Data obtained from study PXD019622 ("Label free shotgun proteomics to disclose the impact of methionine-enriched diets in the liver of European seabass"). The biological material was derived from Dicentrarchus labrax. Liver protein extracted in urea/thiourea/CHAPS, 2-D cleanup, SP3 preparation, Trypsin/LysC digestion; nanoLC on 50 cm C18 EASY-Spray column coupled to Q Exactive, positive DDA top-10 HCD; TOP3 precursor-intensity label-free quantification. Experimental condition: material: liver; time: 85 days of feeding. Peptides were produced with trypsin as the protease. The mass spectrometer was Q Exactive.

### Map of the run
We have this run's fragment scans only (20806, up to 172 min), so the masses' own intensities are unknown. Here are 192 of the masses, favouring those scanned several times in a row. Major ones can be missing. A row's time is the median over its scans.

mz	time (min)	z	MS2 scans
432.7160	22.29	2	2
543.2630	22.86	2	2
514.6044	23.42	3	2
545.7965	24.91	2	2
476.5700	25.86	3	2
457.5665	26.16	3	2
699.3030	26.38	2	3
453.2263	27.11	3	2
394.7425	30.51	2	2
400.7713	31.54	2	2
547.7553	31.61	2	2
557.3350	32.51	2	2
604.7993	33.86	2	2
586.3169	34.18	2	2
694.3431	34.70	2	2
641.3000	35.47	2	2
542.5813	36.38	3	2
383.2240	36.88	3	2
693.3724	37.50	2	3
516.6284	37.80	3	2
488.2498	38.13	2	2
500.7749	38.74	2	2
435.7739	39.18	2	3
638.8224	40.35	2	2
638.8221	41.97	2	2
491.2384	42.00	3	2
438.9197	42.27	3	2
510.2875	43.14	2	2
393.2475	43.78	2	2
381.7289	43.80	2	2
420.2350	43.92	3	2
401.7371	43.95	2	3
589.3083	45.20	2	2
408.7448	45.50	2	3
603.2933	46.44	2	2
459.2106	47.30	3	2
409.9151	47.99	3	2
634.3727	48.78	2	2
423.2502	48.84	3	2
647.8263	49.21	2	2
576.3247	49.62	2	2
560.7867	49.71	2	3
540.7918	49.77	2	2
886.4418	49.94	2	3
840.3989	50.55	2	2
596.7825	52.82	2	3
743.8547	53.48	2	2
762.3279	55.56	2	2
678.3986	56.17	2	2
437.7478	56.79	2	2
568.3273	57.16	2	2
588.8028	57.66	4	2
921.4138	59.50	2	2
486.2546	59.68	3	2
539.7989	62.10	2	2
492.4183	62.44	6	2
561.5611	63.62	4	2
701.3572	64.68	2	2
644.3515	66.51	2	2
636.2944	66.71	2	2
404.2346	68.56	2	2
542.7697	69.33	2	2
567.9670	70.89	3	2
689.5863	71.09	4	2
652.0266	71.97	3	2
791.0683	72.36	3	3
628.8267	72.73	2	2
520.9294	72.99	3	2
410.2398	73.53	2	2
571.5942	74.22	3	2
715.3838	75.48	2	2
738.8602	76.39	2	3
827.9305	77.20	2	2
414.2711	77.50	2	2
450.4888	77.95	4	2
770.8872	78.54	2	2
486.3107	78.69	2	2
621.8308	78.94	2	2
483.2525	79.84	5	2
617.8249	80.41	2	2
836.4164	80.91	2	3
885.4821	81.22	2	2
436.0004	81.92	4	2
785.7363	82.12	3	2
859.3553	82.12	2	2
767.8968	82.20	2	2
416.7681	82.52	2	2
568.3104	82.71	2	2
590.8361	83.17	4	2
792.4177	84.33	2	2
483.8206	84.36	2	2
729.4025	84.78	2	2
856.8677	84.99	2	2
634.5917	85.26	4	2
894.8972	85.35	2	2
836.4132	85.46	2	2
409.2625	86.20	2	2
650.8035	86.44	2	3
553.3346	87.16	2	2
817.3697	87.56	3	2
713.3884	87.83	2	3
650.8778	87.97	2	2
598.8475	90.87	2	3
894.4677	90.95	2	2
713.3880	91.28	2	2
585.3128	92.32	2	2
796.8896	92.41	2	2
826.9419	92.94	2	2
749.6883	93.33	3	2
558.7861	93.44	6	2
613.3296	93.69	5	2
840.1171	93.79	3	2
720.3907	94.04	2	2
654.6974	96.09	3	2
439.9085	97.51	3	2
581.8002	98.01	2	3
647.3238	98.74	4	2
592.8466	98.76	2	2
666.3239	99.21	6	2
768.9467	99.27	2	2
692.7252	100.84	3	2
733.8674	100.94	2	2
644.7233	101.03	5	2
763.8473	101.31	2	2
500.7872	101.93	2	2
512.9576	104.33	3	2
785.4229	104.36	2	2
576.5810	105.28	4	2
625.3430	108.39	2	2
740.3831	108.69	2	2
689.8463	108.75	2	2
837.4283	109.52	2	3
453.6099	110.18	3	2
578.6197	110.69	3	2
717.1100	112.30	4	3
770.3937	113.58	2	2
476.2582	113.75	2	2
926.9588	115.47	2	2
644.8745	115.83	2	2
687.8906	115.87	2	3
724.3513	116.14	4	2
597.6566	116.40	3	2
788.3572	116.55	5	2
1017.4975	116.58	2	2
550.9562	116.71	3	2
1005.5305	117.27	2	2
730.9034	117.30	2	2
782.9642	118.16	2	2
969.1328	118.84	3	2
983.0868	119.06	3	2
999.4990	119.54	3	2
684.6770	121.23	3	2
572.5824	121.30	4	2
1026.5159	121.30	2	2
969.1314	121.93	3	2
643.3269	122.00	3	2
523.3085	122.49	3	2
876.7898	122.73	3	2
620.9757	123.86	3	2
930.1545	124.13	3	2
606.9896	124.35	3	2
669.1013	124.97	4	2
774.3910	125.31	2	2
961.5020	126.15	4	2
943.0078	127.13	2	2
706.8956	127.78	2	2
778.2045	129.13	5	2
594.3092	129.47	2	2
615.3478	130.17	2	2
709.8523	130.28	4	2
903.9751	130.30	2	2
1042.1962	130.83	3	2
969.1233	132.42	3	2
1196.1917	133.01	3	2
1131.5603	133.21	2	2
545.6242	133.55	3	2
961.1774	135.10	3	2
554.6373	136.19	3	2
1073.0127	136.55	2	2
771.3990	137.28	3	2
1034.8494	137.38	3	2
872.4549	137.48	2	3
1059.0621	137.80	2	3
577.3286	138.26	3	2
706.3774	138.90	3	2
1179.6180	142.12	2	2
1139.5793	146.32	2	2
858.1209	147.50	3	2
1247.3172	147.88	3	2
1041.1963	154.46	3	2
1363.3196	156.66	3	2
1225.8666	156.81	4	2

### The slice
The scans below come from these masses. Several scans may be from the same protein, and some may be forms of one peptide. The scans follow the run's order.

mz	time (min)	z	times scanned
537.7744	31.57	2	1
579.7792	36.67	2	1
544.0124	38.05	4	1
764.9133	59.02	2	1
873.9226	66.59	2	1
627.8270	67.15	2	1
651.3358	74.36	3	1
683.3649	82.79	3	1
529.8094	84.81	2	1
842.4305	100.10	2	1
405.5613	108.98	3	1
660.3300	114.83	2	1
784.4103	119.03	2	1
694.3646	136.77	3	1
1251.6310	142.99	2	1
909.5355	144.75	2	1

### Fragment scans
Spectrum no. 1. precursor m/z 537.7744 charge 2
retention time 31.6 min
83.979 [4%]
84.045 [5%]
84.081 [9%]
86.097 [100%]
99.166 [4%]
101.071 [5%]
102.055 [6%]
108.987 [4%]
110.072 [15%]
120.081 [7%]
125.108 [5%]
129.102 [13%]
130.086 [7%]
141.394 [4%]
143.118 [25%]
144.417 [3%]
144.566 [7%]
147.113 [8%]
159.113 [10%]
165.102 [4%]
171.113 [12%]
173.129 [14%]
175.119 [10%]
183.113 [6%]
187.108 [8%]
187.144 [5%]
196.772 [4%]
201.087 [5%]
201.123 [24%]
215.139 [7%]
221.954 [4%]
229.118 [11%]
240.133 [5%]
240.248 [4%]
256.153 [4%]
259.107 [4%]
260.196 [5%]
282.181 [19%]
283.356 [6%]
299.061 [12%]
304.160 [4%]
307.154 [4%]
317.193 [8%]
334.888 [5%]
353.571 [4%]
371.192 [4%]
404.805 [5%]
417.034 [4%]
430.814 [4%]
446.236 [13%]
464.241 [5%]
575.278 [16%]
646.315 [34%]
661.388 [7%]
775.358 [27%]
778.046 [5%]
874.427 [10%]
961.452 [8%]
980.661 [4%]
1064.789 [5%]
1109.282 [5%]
Best hit: LSVEAEEAAR
Assignment confidence: almost certain
Protein: Plectin (A0A8C4ESC3)
Labelled peaks: 84.05 imm. E-18; 86.10 imm. L/I; 102.06 imm. E; 159.11 internal-SV-28; 173.13 a2; 175.12 y1; 183.11 b2-18; 187.11 internal-SV; 201.09 internal-EA; 201.12 b2; 229.12 internal-VE; 282.18 b3-18; 317.19 y3; 446.24 y4; 575.28 y5; 646.32 y6; 775.36 y7; 874.43 y8; 961.45 y9

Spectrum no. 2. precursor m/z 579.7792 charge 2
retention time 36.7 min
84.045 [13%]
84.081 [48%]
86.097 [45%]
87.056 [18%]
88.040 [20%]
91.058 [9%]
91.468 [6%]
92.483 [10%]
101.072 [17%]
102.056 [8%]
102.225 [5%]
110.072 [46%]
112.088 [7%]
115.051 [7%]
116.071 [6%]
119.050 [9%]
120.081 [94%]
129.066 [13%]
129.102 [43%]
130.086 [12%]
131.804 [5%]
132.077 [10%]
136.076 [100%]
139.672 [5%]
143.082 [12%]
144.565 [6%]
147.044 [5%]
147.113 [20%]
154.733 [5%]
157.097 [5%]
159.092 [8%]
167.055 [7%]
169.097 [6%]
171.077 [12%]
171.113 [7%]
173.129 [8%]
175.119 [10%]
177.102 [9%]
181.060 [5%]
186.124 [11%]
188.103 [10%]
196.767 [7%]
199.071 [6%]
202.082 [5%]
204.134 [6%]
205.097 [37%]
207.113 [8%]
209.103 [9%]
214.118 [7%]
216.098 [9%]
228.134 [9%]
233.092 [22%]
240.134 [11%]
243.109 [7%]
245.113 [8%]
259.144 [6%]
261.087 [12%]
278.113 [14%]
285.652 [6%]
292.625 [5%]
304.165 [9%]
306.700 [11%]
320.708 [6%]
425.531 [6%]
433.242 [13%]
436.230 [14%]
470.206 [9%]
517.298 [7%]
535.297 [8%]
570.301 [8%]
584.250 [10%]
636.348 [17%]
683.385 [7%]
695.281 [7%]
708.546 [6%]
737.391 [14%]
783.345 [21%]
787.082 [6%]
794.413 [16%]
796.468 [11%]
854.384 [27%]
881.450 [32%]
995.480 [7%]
Best hit: YNSGTTVNFR
Assignment confidence: almost certain
Protein: Rho GTPase-activating protein 1 (arhgap1, A0A8P4KTJ4)
Labelled peaks: 87.06 imm. N; 112.09 imm. R-17; 120.08 imm. F; 136.08 imm. Y; 175.12 y1; 261.09 b2-17; 278.11 b2; 436.23 y3; 535.30 y4; 636.35 y5; 737.39 y6; 794.41 y7; 881.45 y8; 995.48 y9

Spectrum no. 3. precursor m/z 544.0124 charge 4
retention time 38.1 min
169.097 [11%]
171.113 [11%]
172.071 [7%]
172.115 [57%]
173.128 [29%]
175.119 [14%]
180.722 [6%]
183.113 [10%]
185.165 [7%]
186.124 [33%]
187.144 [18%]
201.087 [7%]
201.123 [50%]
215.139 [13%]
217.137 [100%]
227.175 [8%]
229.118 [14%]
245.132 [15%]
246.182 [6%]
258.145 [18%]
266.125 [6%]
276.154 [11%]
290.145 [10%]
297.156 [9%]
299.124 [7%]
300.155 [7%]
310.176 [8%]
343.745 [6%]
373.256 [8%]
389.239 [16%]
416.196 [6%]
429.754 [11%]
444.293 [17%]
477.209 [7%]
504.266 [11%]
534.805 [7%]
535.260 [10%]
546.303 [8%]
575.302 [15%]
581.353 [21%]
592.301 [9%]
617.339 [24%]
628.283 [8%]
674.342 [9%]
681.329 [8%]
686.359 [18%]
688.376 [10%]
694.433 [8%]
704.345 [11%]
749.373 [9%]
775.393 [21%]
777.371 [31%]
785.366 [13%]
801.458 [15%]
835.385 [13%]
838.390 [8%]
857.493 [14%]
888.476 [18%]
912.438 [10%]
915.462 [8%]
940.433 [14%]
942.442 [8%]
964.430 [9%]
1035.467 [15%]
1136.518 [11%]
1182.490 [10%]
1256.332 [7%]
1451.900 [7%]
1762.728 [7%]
Best hit: MLSSGKPAQHTAEMEADLEK
Assignment confidence: almost certain
Protein: Plectin (A0A8C4ESC3)
Labelled peaks: 217.14 a2; 245.13 b2; 258.15 y2-18; 276.15 y2; 297.16 internal-PAQ; 300.16 internal-ADL; 389.24 y3; 504.27 y4; 535.26 internal-PAQHT; 575.30 y5; 628.28 y11-18^2; 681.33 y19^3; 704.35 y6; 785.37 y14^2; 835.39 y7; 912.44 y17-18^2; 940.43 b18-18^2; 964.43 y8; 1035.47 y9; 1136.52 y10

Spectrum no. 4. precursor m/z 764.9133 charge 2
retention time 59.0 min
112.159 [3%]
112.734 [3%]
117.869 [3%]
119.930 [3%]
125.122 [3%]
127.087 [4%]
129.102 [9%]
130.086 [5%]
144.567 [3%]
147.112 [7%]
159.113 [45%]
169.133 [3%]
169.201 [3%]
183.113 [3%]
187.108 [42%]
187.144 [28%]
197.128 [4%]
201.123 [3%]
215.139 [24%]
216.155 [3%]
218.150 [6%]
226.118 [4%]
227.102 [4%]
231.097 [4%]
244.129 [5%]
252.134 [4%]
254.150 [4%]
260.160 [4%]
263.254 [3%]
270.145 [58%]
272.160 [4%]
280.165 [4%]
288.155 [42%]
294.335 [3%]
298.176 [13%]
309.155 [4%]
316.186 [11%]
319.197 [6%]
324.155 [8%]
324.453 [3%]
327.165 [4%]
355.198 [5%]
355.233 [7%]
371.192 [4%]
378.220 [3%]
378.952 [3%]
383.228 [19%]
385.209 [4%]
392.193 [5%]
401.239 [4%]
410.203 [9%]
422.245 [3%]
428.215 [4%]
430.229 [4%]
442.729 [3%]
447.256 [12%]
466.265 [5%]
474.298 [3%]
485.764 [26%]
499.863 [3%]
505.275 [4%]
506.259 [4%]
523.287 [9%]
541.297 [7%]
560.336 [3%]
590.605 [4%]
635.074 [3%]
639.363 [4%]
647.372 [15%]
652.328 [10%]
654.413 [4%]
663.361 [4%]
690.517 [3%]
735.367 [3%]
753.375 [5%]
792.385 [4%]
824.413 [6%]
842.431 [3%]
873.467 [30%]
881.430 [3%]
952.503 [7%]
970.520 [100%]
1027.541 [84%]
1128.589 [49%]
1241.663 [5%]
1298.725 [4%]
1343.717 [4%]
Best hit: SVTLTGPPESIQTAK
Assignment confidence: almost certain
Protein: Far upstream element (FUSE) binding protein 1 (A0A8C4IWY9)
Labelled peaks: 129.10 y1-18; 130.09 y1-17; 147.11 y1; 159.11 a2; 187.11 b2; 187.14 internal-TL-28; 197.13 internal-TL-18; 201.12 y2-17; 215.14 internal-TL; 218.15 y2; 227.10 internal-PE; 252.13 internal-GPP; 254.15 internal-LTG-18; 260.16 a3; 270.15 b3-18; 272.16 internal-LTG; 288.16 b3; 298.18 internal-TLT-18; 316.19 internal-TLT; 319.20 y3; 324.16 internal-PPE; 383.23 b4-18; 401.24 b4; 430.23 y4-17; 447.26 y4; 485.76 y9^2; 541.30 b6-18; 560.34 y5; 647.37 y6; 652.33 internal-PPESIQ; 873.47 y8; 952.50 y9-18; 970.52 y9; 1027.54 y10; 1128.59 y11; 1241.66 y12

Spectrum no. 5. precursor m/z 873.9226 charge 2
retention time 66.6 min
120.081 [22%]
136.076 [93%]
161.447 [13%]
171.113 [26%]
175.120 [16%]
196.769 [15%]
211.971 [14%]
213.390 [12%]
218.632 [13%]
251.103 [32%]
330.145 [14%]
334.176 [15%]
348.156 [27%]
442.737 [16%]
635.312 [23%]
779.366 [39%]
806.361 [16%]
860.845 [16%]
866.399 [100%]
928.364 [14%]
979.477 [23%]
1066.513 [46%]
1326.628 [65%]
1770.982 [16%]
Best hit: GLYSPYSISGSGSATGSR
Assignment confidence: almost certain
Protein: Plectin (A0A8C4ESC3)
Labelled peaks: 136.08 imm. Y; 171.11 b2; 175.12 y1; 251.10 internal-YS; 330.15 internal-YSP-18; 334.18 b3; 348.16 internal-YSP; 635.31 y7; 779.37 y9; 866.40 y10; 979.48 y11; 1066.51 y12; 1326.63 y14

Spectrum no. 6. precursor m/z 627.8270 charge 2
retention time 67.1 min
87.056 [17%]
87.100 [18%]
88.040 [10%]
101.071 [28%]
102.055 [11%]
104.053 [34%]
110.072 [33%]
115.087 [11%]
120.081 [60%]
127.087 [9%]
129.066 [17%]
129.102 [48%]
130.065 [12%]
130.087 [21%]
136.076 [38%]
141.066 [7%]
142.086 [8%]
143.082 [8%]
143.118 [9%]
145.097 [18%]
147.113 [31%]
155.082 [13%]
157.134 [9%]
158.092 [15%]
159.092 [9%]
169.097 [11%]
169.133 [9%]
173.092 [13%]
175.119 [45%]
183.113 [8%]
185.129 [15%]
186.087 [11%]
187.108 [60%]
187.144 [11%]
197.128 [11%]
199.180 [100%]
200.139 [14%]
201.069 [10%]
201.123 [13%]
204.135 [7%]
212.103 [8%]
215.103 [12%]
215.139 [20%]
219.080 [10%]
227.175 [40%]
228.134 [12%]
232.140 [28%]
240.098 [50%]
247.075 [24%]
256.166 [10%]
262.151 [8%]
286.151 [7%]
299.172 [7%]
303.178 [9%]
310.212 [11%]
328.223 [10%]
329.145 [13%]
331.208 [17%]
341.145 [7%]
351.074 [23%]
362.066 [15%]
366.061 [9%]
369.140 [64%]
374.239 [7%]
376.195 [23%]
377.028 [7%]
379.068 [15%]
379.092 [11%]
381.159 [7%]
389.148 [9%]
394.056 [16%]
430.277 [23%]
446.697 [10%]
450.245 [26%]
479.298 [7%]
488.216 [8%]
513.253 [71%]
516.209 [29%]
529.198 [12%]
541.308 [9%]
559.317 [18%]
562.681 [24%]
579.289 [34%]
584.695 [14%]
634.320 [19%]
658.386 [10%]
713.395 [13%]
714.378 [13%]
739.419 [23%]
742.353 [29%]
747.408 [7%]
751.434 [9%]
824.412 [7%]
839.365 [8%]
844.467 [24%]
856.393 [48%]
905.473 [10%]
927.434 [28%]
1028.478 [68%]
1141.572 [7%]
Best hit: LLTANYEFQR
Assignment confidence: almost certain
Protein: Matrix AAA peptidase interacting protein 1 (A0A8P4GDQ0)
Labelled peaks: 87.06 imm. N; 101.07 imm. Q; 102.06 imm. E; 120.08 imm. F; 136.08 imm. Y; 158.09 y1-17; 175.12 y1; 199.18 a2; 227.18 b2; 286.15 y2-17; 303.18 y2; 310.21 b3-18; 328.22 b3; 450.25 y3; 579.29 y4; 742.35 y5; 839.37 y6-17; 856.39 y6; 927.43 y7; 1028.48 y8; 1141.57 y9

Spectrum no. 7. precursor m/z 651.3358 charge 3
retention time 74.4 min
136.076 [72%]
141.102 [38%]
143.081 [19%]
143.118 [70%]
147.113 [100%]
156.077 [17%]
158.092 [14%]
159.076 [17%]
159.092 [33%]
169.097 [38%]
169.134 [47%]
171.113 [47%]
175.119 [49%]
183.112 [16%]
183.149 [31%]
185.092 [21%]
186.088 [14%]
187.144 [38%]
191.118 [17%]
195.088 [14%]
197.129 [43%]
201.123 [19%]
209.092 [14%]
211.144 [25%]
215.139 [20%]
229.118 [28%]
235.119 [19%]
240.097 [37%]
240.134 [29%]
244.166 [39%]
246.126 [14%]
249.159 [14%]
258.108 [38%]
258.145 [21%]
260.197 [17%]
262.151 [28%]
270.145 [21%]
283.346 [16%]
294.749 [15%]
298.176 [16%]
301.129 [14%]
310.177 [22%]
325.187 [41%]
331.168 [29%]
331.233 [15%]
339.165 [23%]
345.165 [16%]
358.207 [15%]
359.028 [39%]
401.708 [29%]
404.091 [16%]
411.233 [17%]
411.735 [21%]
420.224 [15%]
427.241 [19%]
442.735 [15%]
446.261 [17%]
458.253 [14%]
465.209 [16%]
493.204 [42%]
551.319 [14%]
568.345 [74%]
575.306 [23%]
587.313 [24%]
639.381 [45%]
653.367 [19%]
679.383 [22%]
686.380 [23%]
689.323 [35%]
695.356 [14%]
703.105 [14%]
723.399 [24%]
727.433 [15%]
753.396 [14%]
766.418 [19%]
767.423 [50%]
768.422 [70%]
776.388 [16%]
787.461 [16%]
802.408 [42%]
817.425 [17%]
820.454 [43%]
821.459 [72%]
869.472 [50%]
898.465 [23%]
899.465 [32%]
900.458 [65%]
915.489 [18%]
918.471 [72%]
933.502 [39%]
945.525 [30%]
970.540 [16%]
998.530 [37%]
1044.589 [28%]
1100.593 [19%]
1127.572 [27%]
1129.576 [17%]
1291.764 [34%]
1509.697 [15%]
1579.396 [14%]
Best hit: unknown

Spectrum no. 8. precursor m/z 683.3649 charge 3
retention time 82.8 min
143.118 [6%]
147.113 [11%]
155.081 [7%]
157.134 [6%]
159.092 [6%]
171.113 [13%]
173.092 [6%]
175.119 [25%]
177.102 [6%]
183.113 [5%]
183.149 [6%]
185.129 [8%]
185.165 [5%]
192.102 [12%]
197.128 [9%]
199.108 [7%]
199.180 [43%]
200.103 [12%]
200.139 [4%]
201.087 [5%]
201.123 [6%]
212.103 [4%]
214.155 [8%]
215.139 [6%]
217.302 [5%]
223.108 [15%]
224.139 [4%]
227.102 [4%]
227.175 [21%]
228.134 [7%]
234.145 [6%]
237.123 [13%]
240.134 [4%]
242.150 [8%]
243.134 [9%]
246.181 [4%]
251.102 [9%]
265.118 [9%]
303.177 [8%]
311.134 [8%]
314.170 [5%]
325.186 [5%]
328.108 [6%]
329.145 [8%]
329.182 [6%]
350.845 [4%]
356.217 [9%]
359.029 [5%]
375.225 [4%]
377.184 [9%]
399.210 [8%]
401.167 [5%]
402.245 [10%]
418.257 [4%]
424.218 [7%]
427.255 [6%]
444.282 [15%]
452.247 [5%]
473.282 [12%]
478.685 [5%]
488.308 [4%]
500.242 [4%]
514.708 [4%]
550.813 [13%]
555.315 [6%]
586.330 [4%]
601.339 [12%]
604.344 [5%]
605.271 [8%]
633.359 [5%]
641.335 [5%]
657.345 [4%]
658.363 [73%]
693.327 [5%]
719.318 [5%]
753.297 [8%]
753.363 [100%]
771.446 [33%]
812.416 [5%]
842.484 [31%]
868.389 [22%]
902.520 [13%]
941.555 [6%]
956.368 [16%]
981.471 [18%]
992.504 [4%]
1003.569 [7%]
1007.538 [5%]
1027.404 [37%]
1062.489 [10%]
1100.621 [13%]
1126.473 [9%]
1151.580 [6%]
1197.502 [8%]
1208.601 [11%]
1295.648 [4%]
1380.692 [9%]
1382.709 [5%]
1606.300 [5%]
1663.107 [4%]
Best hit: LLEAQIATGGIIDPQESHR
Assignment confidence: almost certain
Protein: Plectin (A0A8C4ESC3)
Labelled peaks: 175.12 y1; 199.18 a2; 227.18 b2; 228.13 internal-GGI; 311.13 internal-EAQ-18; 314.17 internal-LEA; 329.15 internal-EAQ; 329.18 internal-TGGI; 356.22 b3; 377.18 y6^2; 399.21 y3; 427.26 b4; 555.32 b5; 753.36 y6; 868.39 y7; 981.47 y8; 1151.58 y10; 1208.60 y11; 1380.69 y13

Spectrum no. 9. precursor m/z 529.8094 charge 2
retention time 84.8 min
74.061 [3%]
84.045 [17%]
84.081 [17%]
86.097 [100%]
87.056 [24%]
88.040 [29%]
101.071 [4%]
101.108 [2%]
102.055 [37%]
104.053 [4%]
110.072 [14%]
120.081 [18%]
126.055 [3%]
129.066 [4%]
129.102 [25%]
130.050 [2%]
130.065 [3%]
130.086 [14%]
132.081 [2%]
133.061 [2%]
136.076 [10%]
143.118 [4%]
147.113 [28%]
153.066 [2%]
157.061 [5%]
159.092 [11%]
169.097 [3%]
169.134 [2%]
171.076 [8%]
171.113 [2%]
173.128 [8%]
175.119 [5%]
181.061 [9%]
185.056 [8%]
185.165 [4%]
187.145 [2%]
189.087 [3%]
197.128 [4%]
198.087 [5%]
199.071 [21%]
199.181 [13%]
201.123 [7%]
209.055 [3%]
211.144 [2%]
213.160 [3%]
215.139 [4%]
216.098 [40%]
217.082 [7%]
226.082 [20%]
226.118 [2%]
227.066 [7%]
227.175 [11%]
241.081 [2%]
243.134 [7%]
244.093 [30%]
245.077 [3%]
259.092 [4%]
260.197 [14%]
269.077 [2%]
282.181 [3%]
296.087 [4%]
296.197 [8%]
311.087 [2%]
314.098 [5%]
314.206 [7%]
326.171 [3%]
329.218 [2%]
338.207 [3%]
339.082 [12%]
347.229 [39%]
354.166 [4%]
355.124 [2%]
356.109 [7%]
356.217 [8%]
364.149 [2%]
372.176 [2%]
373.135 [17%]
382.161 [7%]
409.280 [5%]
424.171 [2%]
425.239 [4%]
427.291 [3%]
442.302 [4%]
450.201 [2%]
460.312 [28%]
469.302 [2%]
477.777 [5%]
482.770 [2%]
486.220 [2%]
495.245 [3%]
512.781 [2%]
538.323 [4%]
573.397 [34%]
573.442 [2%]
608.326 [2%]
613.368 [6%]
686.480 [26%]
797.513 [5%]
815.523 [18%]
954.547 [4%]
Best hit: NEEILLSLK
Assignment confidence: almost certain
Protein: Glutathione peroxidase (A0A8P4G275)
Labelled peaks: 84.05 imm. E-18; 84.08 imm. K-17; 86.10 imm. L/I; 87.06 a1; 101.11 imm. K; 102.06 imm. E; 129.10 y1-18; 130.09 y1-17; 147.11 y1; 173.13 internal-LS-28; 199.18 internal-IL-28; 201.12 internal-LS; 215.14 internal-EI-28; 216.10 a2; 226.08 b2-18; 227.07 b2-17; 227.18 internal-IL; 241.08 internal-EE-18; 243.13 internal-EI; 244.09 b2; 259.09 internal-EE; 260.20 y2; 296.20 internal-LLS-18; 314.21 internal-LLS; 329.22 y3-18; 338.21 internal-EIL-18; 347.23 y3; 354.17 internal-EEI-18; 355.12 b3-18; 356.11 b3-17; 356.22 internal-EIL; 372.18 internal-EEI; 373.14 b3; 427.29 internal-ILLS; 442.30 y4-18; 460.31 y4; 469.30 internal-EILL; 486.22 b4; 573.40 y5; 686.48 y6; 797.51 y7-18; 815.52 y7

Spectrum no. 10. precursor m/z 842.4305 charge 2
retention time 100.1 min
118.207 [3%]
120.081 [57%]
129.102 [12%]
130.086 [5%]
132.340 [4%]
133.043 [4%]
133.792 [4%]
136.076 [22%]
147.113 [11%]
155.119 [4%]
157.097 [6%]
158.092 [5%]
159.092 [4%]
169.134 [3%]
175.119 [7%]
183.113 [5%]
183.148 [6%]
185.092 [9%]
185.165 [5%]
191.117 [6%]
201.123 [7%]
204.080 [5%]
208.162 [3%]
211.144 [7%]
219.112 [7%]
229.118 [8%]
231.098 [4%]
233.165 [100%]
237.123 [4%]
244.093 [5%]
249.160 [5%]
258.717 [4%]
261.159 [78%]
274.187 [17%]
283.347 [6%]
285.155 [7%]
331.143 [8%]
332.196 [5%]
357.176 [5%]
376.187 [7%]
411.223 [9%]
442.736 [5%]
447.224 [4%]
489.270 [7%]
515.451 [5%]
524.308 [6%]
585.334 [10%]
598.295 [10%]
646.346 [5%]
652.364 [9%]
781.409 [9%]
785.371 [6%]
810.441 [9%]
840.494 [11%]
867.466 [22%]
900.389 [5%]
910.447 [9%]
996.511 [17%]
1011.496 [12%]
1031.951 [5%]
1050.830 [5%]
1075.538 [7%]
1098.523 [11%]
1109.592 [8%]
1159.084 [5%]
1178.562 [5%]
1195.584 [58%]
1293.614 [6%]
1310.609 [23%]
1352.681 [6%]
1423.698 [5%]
Best hit: LFIDPSTEEQLTYK
Assignment confidence: almost certain
Protein: Plectin (A0A8C4ESC3)
Labelled peaks: 120.08 imm. F; 129.10 y1-18; 130.09 y1-17; 136.08 imm. Y; 147.11 y1; 157.10 internal-PS-28; 185.09 internal-PS; 201.12 internal-ID-28; 229.12 internal-ID; 231.10 internal-TE; 233.17 a2; 261.16 b2; 376.19 internal-FID; 411.22 y3; 489.27 b4; 524.31 y4; 598.30 y10^2; 652.36 y5; 781.41 y6; 910.45 y7; 1011.50 y8; 1098.52 y9; 1178.56 y10-17; 1195.58 y10; 1310.61 y11; 1423.70 y12

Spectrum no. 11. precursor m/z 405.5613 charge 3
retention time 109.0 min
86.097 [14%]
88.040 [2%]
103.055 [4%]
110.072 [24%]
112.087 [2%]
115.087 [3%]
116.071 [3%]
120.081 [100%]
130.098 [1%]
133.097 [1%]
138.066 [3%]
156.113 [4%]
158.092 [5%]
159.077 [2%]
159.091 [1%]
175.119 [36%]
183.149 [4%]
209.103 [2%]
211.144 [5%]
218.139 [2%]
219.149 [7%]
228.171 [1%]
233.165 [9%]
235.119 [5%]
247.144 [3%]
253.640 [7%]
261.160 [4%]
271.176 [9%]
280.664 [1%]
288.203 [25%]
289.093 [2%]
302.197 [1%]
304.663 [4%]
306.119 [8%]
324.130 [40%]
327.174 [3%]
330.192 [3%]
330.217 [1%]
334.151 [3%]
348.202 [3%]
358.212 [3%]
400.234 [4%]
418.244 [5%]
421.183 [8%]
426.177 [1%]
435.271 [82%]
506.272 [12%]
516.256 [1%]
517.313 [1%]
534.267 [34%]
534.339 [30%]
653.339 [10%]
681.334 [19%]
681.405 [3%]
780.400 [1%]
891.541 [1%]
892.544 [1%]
Best hit: DAHPLFVFLR
Assignment confidence: almost certain
Protein: Glutathione peroxidase (A0A8P4G275)
Labelled peaks: 86.10 imm. L/I; 88.04 a1; 110.07 imm. H; 112.09 imm. R-17; 120.08 imm. F; 158.09 y1-17; 159.08 a2; 175.12 y1; 183.15 internal-PL-28; 209.10 internal-AH; 211.14 internal-PL; 218.14 y3^2; 219.15 internal-FV-28; 233.17 internal-LF-28; 235.12 internal-HP; 247.14 internal-FV; 261.16 internal-LF; 271.18 y2-17; 288.20 y2; 306.12 b3-18; 324.13 b3; 348.20 internal-HPL; 358.21 internal-PLF; 418.24 y3-17; 421.18 b4; 435.27 y3; 506.27 a5; 516.26 b5-18; 517.31 y4-17; 534.27 b5; 534.34 y4; 653.34 a6; 681.33 b6; 681.41 y5; 780.40 b7; 891.54 y7; 892.54 y7 M+1

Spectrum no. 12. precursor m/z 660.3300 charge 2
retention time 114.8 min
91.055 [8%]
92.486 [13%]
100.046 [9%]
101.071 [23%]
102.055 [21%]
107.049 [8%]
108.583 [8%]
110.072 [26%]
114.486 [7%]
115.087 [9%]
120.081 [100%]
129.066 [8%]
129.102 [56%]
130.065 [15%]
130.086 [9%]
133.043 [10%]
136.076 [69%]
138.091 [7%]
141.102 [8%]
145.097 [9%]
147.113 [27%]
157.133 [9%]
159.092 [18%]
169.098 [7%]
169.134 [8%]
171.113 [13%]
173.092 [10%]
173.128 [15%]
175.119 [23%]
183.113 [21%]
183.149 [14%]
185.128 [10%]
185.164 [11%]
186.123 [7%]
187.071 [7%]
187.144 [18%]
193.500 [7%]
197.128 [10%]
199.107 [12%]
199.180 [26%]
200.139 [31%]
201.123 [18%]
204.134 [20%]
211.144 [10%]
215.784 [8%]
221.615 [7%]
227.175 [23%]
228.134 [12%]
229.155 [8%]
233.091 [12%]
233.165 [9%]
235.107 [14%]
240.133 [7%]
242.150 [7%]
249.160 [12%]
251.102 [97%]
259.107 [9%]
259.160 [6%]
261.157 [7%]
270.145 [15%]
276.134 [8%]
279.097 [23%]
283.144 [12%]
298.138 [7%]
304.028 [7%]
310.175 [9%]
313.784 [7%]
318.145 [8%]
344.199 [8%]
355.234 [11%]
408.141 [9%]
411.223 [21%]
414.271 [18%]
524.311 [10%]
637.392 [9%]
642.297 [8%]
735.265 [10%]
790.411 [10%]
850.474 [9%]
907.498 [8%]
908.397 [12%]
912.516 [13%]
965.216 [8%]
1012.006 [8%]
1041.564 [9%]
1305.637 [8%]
Best hit: DYEFQILTYK
Assignment confidence: almost certain
Protein: Plectin (A0A8C4ESC3)
Labelled peaks: 101.07 imm. Q; 102.06 imm. E; 120.08 imm. F; 129.10 y1-18; 130.09 y1-17; 136.08 imm. Y; 147.11 y1; 251.10 a2; 279.10 b2; 310.18 y2; 355.23 internal-QIL; 408.14 b3; 411.22 y3; 524.31 y4; 637.39 y5; 912.52 y7; 1041.56 y8

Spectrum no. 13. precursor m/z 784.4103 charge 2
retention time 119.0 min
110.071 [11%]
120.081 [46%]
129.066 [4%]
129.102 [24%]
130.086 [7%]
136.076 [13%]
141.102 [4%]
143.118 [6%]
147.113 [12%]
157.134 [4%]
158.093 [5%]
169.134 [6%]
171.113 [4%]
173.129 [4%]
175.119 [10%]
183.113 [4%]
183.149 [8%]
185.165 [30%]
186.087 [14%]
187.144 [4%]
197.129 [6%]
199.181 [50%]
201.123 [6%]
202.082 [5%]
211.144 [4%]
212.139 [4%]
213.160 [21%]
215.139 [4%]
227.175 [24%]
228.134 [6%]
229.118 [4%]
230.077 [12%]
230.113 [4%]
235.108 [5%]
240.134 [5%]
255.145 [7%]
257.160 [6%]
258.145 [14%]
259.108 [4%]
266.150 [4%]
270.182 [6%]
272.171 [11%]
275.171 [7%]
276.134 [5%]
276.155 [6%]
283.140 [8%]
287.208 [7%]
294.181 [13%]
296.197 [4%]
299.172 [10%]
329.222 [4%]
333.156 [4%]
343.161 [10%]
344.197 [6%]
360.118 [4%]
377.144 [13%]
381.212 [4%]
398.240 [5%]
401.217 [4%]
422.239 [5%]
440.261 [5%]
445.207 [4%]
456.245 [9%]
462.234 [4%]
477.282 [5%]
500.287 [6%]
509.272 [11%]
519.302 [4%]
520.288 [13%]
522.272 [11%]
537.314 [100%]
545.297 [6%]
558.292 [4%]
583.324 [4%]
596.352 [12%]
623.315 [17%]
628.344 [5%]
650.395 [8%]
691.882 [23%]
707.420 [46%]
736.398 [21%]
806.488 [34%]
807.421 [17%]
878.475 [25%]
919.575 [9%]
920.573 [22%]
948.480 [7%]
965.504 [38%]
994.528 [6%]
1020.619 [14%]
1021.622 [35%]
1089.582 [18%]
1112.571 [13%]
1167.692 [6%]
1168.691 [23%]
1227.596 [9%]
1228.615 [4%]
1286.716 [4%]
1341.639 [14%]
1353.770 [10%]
Best hit: LLNDFSAALNSFQK
Assignment confidence: almost certain
Protein: Syntaxin-7 (stx7l, A0A8C4DJL8)
Labelled peaks: 120.08 imm. F; 129.10 y1-18; 130.09 y1-17; 147.11 y1; 199.18 a2; 227.18 b2; 230.11 internal-SAA; 257.16 y2-18; 258.15 y2-17; 275.17 y2; 299.17 internal-ALN; 343.16 internal-LND; 377.14 internal-NDF; 422.24 y3; 456.25 b4; 462.23 internal-LNSF; 509.27 y4; 623.32 y5; 736.40 y6; 878.48 y8; 948.48 y9-17; 965.50 y9; 1112.57 y10; 1227.60 y11; 1341.64 y12
Probably mixed in: VLGQFTLVGIPPAPR, 2+, precursor 782.96. Ions: 175.12 y1; 213.16 b2; 270.18 b3; 272.17 y2; 398.24 b4; 440.26 y4; 537.31 y5; 650.40 y6; 707.42 y7; 806.49 y8; 919.58 y9; 1020.62 y10; 1167.69 y11

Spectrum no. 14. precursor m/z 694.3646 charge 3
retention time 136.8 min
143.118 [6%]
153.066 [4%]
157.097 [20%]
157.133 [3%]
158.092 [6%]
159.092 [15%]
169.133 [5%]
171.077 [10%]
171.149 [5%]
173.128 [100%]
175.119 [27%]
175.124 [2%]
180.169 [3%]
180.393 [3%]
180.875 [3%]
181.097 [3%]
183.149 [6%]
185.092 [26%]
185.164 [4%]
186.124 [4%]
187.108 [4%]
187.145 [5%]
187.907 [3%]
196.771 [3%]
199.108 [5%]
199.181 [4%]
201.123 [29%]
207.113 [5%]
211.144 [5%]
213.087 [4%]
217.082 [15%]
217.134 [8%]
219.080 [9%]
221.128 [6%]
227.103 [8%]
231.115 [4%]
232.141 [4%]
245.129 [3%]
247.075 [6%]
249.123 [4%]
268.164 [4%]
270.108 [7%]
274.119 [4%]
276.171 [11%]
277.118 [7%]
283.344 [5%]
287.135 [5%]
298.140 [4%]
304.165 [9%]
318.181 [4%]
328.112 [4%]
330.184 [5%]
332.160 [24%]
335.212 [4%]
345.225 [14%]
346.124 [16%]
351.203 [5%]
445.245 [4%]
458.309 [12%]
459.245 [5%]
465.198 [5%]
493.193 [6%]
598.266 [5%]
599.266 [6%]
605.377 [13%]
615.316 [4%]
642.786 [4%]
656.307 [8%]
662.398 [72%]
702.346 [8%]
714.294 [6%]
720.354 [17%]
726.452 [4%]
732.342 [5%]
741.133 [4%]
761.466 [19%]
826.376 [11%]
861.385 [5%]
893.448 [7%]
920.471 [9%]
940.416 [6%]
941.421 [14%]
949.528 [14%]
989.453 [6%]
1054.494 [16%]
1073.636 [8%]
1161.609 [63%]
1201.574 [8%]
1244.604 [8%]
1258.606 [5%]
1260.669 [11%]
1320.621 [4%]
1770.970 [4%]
Best hit: SISEEFKVPDGMVGFIIGR
Assignment confidence: almost certain
Protein: Far upstream element (FUSE) binding protein 1 (A0A8C4IWY9)
Labelled peaks: 157.10 internal-VG; 158.09 y1-17; 173.13 a2; 175.12 y1; 185.09 internal-PD-28; 201.12 b2; 213.09 internal-PD; 217.08 internal-SE; 231.12 internal-MV; 232.14 y2; 249.12 internal-EF-28; 270.11 internal-PDG; 276.17 internal-FK; 277.12 internal-EF; 304.17 internal-VGF; 318.18 internal-GFI; 328.11 internal-SEE-18; 345.23 y3; 346.12 internal-SEE; 458.31 y4; 493.19 internal-SEEF; 605.38 y5; 662.40 y6; 761.47 y7; 920.47 b8; 949.53 y9; 1161.61 y11; 1260.67 y12; 1320.62 b12

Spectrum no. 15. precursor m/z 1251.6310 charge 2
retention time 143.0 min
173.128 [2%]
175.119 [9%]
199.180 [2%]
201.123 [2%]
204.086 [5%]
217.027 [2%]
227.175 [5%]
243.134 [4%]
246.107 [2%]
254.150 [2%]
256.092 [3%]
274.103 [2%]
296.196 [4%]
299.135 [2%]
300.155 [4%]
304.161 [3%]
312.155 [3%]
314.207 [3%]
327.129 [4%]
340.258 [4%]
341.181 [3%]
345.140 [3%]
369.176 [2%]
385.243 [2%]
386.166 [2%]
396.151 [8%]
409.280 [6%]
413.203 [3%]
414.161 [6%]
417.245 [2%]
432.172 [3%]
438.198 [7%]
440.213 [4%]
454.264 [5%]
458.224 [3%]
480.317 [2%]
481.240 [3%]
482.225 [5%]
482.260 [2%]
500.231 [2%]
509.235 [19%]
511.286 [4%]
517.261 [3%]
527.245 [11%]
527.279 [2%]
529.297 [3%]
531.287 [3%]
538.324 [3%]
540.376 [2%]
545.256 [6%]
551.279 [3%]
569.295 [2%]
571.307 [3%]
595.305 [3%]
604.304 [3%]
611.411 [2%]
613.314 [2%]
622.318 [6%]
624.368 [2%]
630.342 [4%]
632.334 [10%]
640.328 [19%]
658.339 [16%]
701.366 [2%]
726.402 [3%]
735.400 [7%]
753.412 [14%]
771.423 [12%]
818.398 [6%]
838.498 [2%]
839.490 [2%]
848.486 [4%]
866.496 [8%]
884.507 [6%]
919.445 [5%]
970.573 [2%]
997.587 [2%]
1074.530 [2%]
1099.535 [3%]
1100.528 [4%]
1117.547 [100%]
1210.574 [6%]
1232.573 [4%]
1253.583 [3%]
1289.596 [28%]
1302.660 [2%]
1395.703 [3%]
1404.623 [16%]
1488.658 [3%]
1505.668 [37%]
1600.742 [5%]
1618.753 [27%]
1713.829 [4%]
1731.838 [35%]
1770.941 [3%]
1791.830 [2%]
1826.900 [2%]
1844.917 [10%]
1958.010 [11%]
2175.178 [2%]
Best hit: EGSASILILLTDGDPTTGETNLER
Assignment confidence: almost certain
Protein: Inter-alpha-trypsin inhibitor heavy chain 3b, tandem duplicate 1 (LOC127372346, A0A8P4KPX1)
Labelled peaks: 173.13 internal-SI-28; 175.12 y1; 199.18 internal-IL-28; 201.12 internal-SI; 227.18 internal-IL; 243.13 internal-LE; 246.11 a3; 256.09 b3-18; 274.10 b3; 296.20 internal-SIL-18; 300.16 internal-PTT; 304.16 y2; 314.21 internal-SIL; 327.13 b4-18; 340.26 internal-ILI; 345.14 b4; 385.24 internal-ASIL; 414.16 b5-18; 417.25 y3; 432.17 b5; 458.22 internal-ETNL; 517.26 a6; 527.25 b6-18; 531.29 y4; 545.26 b6; 630.34 a7; 632.33 y5; 640.33 b7-18; 658.34 b7; 753.41 b8-18; 771.42 b8; 818.40 y7; 866.50 b9-18; 884.51 b9; 919.45 y8; 997.59 b10; 1099.54 y10-18; 1100.53 y10-17; 1117.55 y10; 1232.57 y11; 1289.60 y12; 1404.62 y13; 1505.67 y14; 1600.74 y15-18; 1618.75 y15; 1713.83 y16-18; 1731.84 y16; 1826.90 y17-18; 1844.92 y17; 1958.01 y18

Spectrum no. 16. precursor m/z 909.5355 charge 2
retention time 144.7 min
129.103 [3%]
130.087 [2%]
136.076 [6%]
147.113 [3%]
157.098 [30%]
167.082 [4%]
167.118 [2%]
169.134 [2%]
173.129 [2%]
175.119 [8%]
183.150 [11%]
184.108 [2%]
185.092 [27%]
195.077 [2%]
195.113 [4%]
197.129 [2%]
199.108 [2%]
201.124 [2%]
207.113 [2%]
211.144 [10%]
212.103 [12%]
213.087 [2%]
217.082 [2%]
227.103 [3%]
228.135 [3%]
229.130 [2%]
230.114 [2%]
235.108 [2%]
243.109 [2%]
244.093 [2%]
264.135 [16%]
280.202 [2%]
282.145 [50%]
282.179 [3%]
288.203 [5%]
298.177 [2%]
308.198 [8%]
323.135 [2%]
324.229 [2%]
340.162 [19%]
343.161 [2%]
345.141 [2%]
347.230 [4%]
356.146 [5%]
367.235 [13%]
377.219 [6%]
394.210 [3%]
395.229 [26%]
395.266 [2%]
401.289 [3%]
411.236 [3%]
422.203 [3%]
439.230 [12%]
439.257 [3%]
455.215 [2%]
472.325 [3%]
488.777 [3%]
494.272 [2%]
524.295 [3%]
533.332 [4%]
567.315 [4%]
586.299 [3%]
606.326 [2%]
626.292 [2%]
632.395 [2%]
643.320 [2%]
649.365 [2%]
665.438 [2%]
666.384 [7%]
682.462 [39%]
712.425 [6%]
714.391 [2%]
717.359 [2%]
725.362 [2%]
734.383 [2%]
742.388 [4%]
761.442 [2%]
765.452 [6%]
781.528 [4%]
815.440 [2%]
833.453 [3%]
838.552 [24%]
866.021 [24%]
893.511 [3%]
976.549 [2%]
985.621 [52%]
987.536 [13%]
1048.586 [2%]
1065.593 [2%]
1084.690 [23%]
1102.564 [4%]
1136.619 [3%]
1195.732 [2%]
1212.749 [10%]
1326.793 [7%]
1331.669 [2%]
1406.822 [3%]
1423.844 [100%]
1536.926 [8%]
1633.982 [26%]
Best hit: SPPLPNQVFGVPLALLR
Assignment confidence: almost certain
Protein: Rho GTPase-activating protein 1 (arhgap1, A0A8P4KTJ4)
Labelled peaks: 157.10 a2; 167.08 b2-18; 167.12 internal-PP-28; 169.13 internal-VP-28; 175.12 y1; 183.15 internal-PL-28; 184.11 internal-PN-28; 185.09 b2; 195.11 internal-PP; 197.13 internal-VP; 211.14 internal-PL; 212.10 internal-PN; 228.14 internal-QV; 243.11 internal-NQ; 264.14 b3-18; 282.15 b3; 282.18 internal-PLA; 288.20 y2; 308.20 internal-PPL; 340.16 internal-PNQ; 367.24 a4; 377.22 b4-18; 395.23 b4; 395.27 internal-PLAL; 401.29 y3; 439.23 internal-PNQV; 472.33 y4; 586.30 internal-PNQVF; 606.33 b6; 643.32 internal-PNQVFG; 649.37 internal-PLPNQV; 665.44 y6-17; 682.46 y6; 712.43 y13^2; 717.36 b7-17; 734.38 b7; 781.53 y7; 815.44 b8-18; 833.45 b8; 838.55 y8; 866.02 y16^2; 985.62 y9; 1084.69 y10; 1136.62 b11; 1195.73 y11-17; 1212.75 y11; 1326.79 y12; 1406.82 y13-17; 1423.84 y13; 1536.93 y14; 1633.98 y15

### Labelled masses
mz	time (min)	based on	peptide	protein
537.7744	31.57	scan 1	LSVEAEEAAR	Plectin (A0A8C4ESC3)
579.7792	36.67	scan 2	YNSGTTVNFR	arhgap1
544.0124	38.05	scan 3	MLSSGKPAQHTAEMEADLEK	Plectin (A0A8C4ESC3)
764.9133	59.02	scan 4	SVTLTGPPESIQTAK	Far upstream element (FUSE) binding protein 1 (A0A8C4IWY9)
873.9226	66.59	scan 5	GLYSPYSISGSGSATGSR	Plectin (A0A8C4ESC3)
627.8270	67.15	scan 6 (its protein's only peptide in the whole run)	LLTANYEFQR	Matrix AAA peptidase interacting protein 1 (A0A8P4GDQ0) (rests on one peptide)
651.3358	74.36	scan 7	unknown	-
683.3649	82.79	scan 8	LLEAQIATGGIIDPQESHR	Plectin (A0A8C4ESC3)
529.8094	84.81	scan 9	NEEILLSLK	Glutathione peroxidase (A0A8P4G275)
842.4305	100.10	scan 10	LFIDPSTEEQLTYK	Plectin (A0A8C4ESC3)
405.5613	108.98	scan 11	DAHPLFVFLR	Glutathione peroxidase (A0A8P4G275)
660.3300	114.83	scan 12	DYEFQILTYK	Plectin (A0A8C4ESC3)
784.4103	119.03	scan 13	LLNDFSAALNSFQK	stx7l
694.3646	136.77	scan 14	SISEEFKVPDGMVGFIIGR	Far upstream element (FUSE) binding protein 1 (A0A8C4IWY9)
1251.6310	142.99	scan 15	EGSASILILLTDGDPTTGETNLER	Inter-alpha-trypsin inhibitor heavy chain 3b, tandem duplicate 1 (A0A8P4KPX1)
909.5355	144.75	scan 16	SPPLPNQVFGVPLALLR	arhgap1

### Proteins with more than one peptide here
- Scans 1, 3, 5, 8, 10 and 12: 6 peptides of Plectin (A0A8C4ESC3). These scans cover residues 611-630, 1473-1482, 2466-2475, 3045-3058, 4214-4232 and 4646-4663 of its 4704 residues.
- Scans 2 and 16: 2 peptides of Rho GTPase-activating protein 1 (arhgap1, A0A8P4KTJ4). These scans cover residues 232-248 and 295-304 of its 430 residues.
- Scans 4 and 14: 2 peptides of Far upstream element (FUSE) binding protein 1 (A0A8C4IWY9). These scans cover residues 98-116 and 145-159 of its 647 residues.
- Scans 9 and 11: 2 peptides of Glutathione peroxidase (A0A8P4G275). These scans cover residues 31-39 and 63-72 of its 142 residues.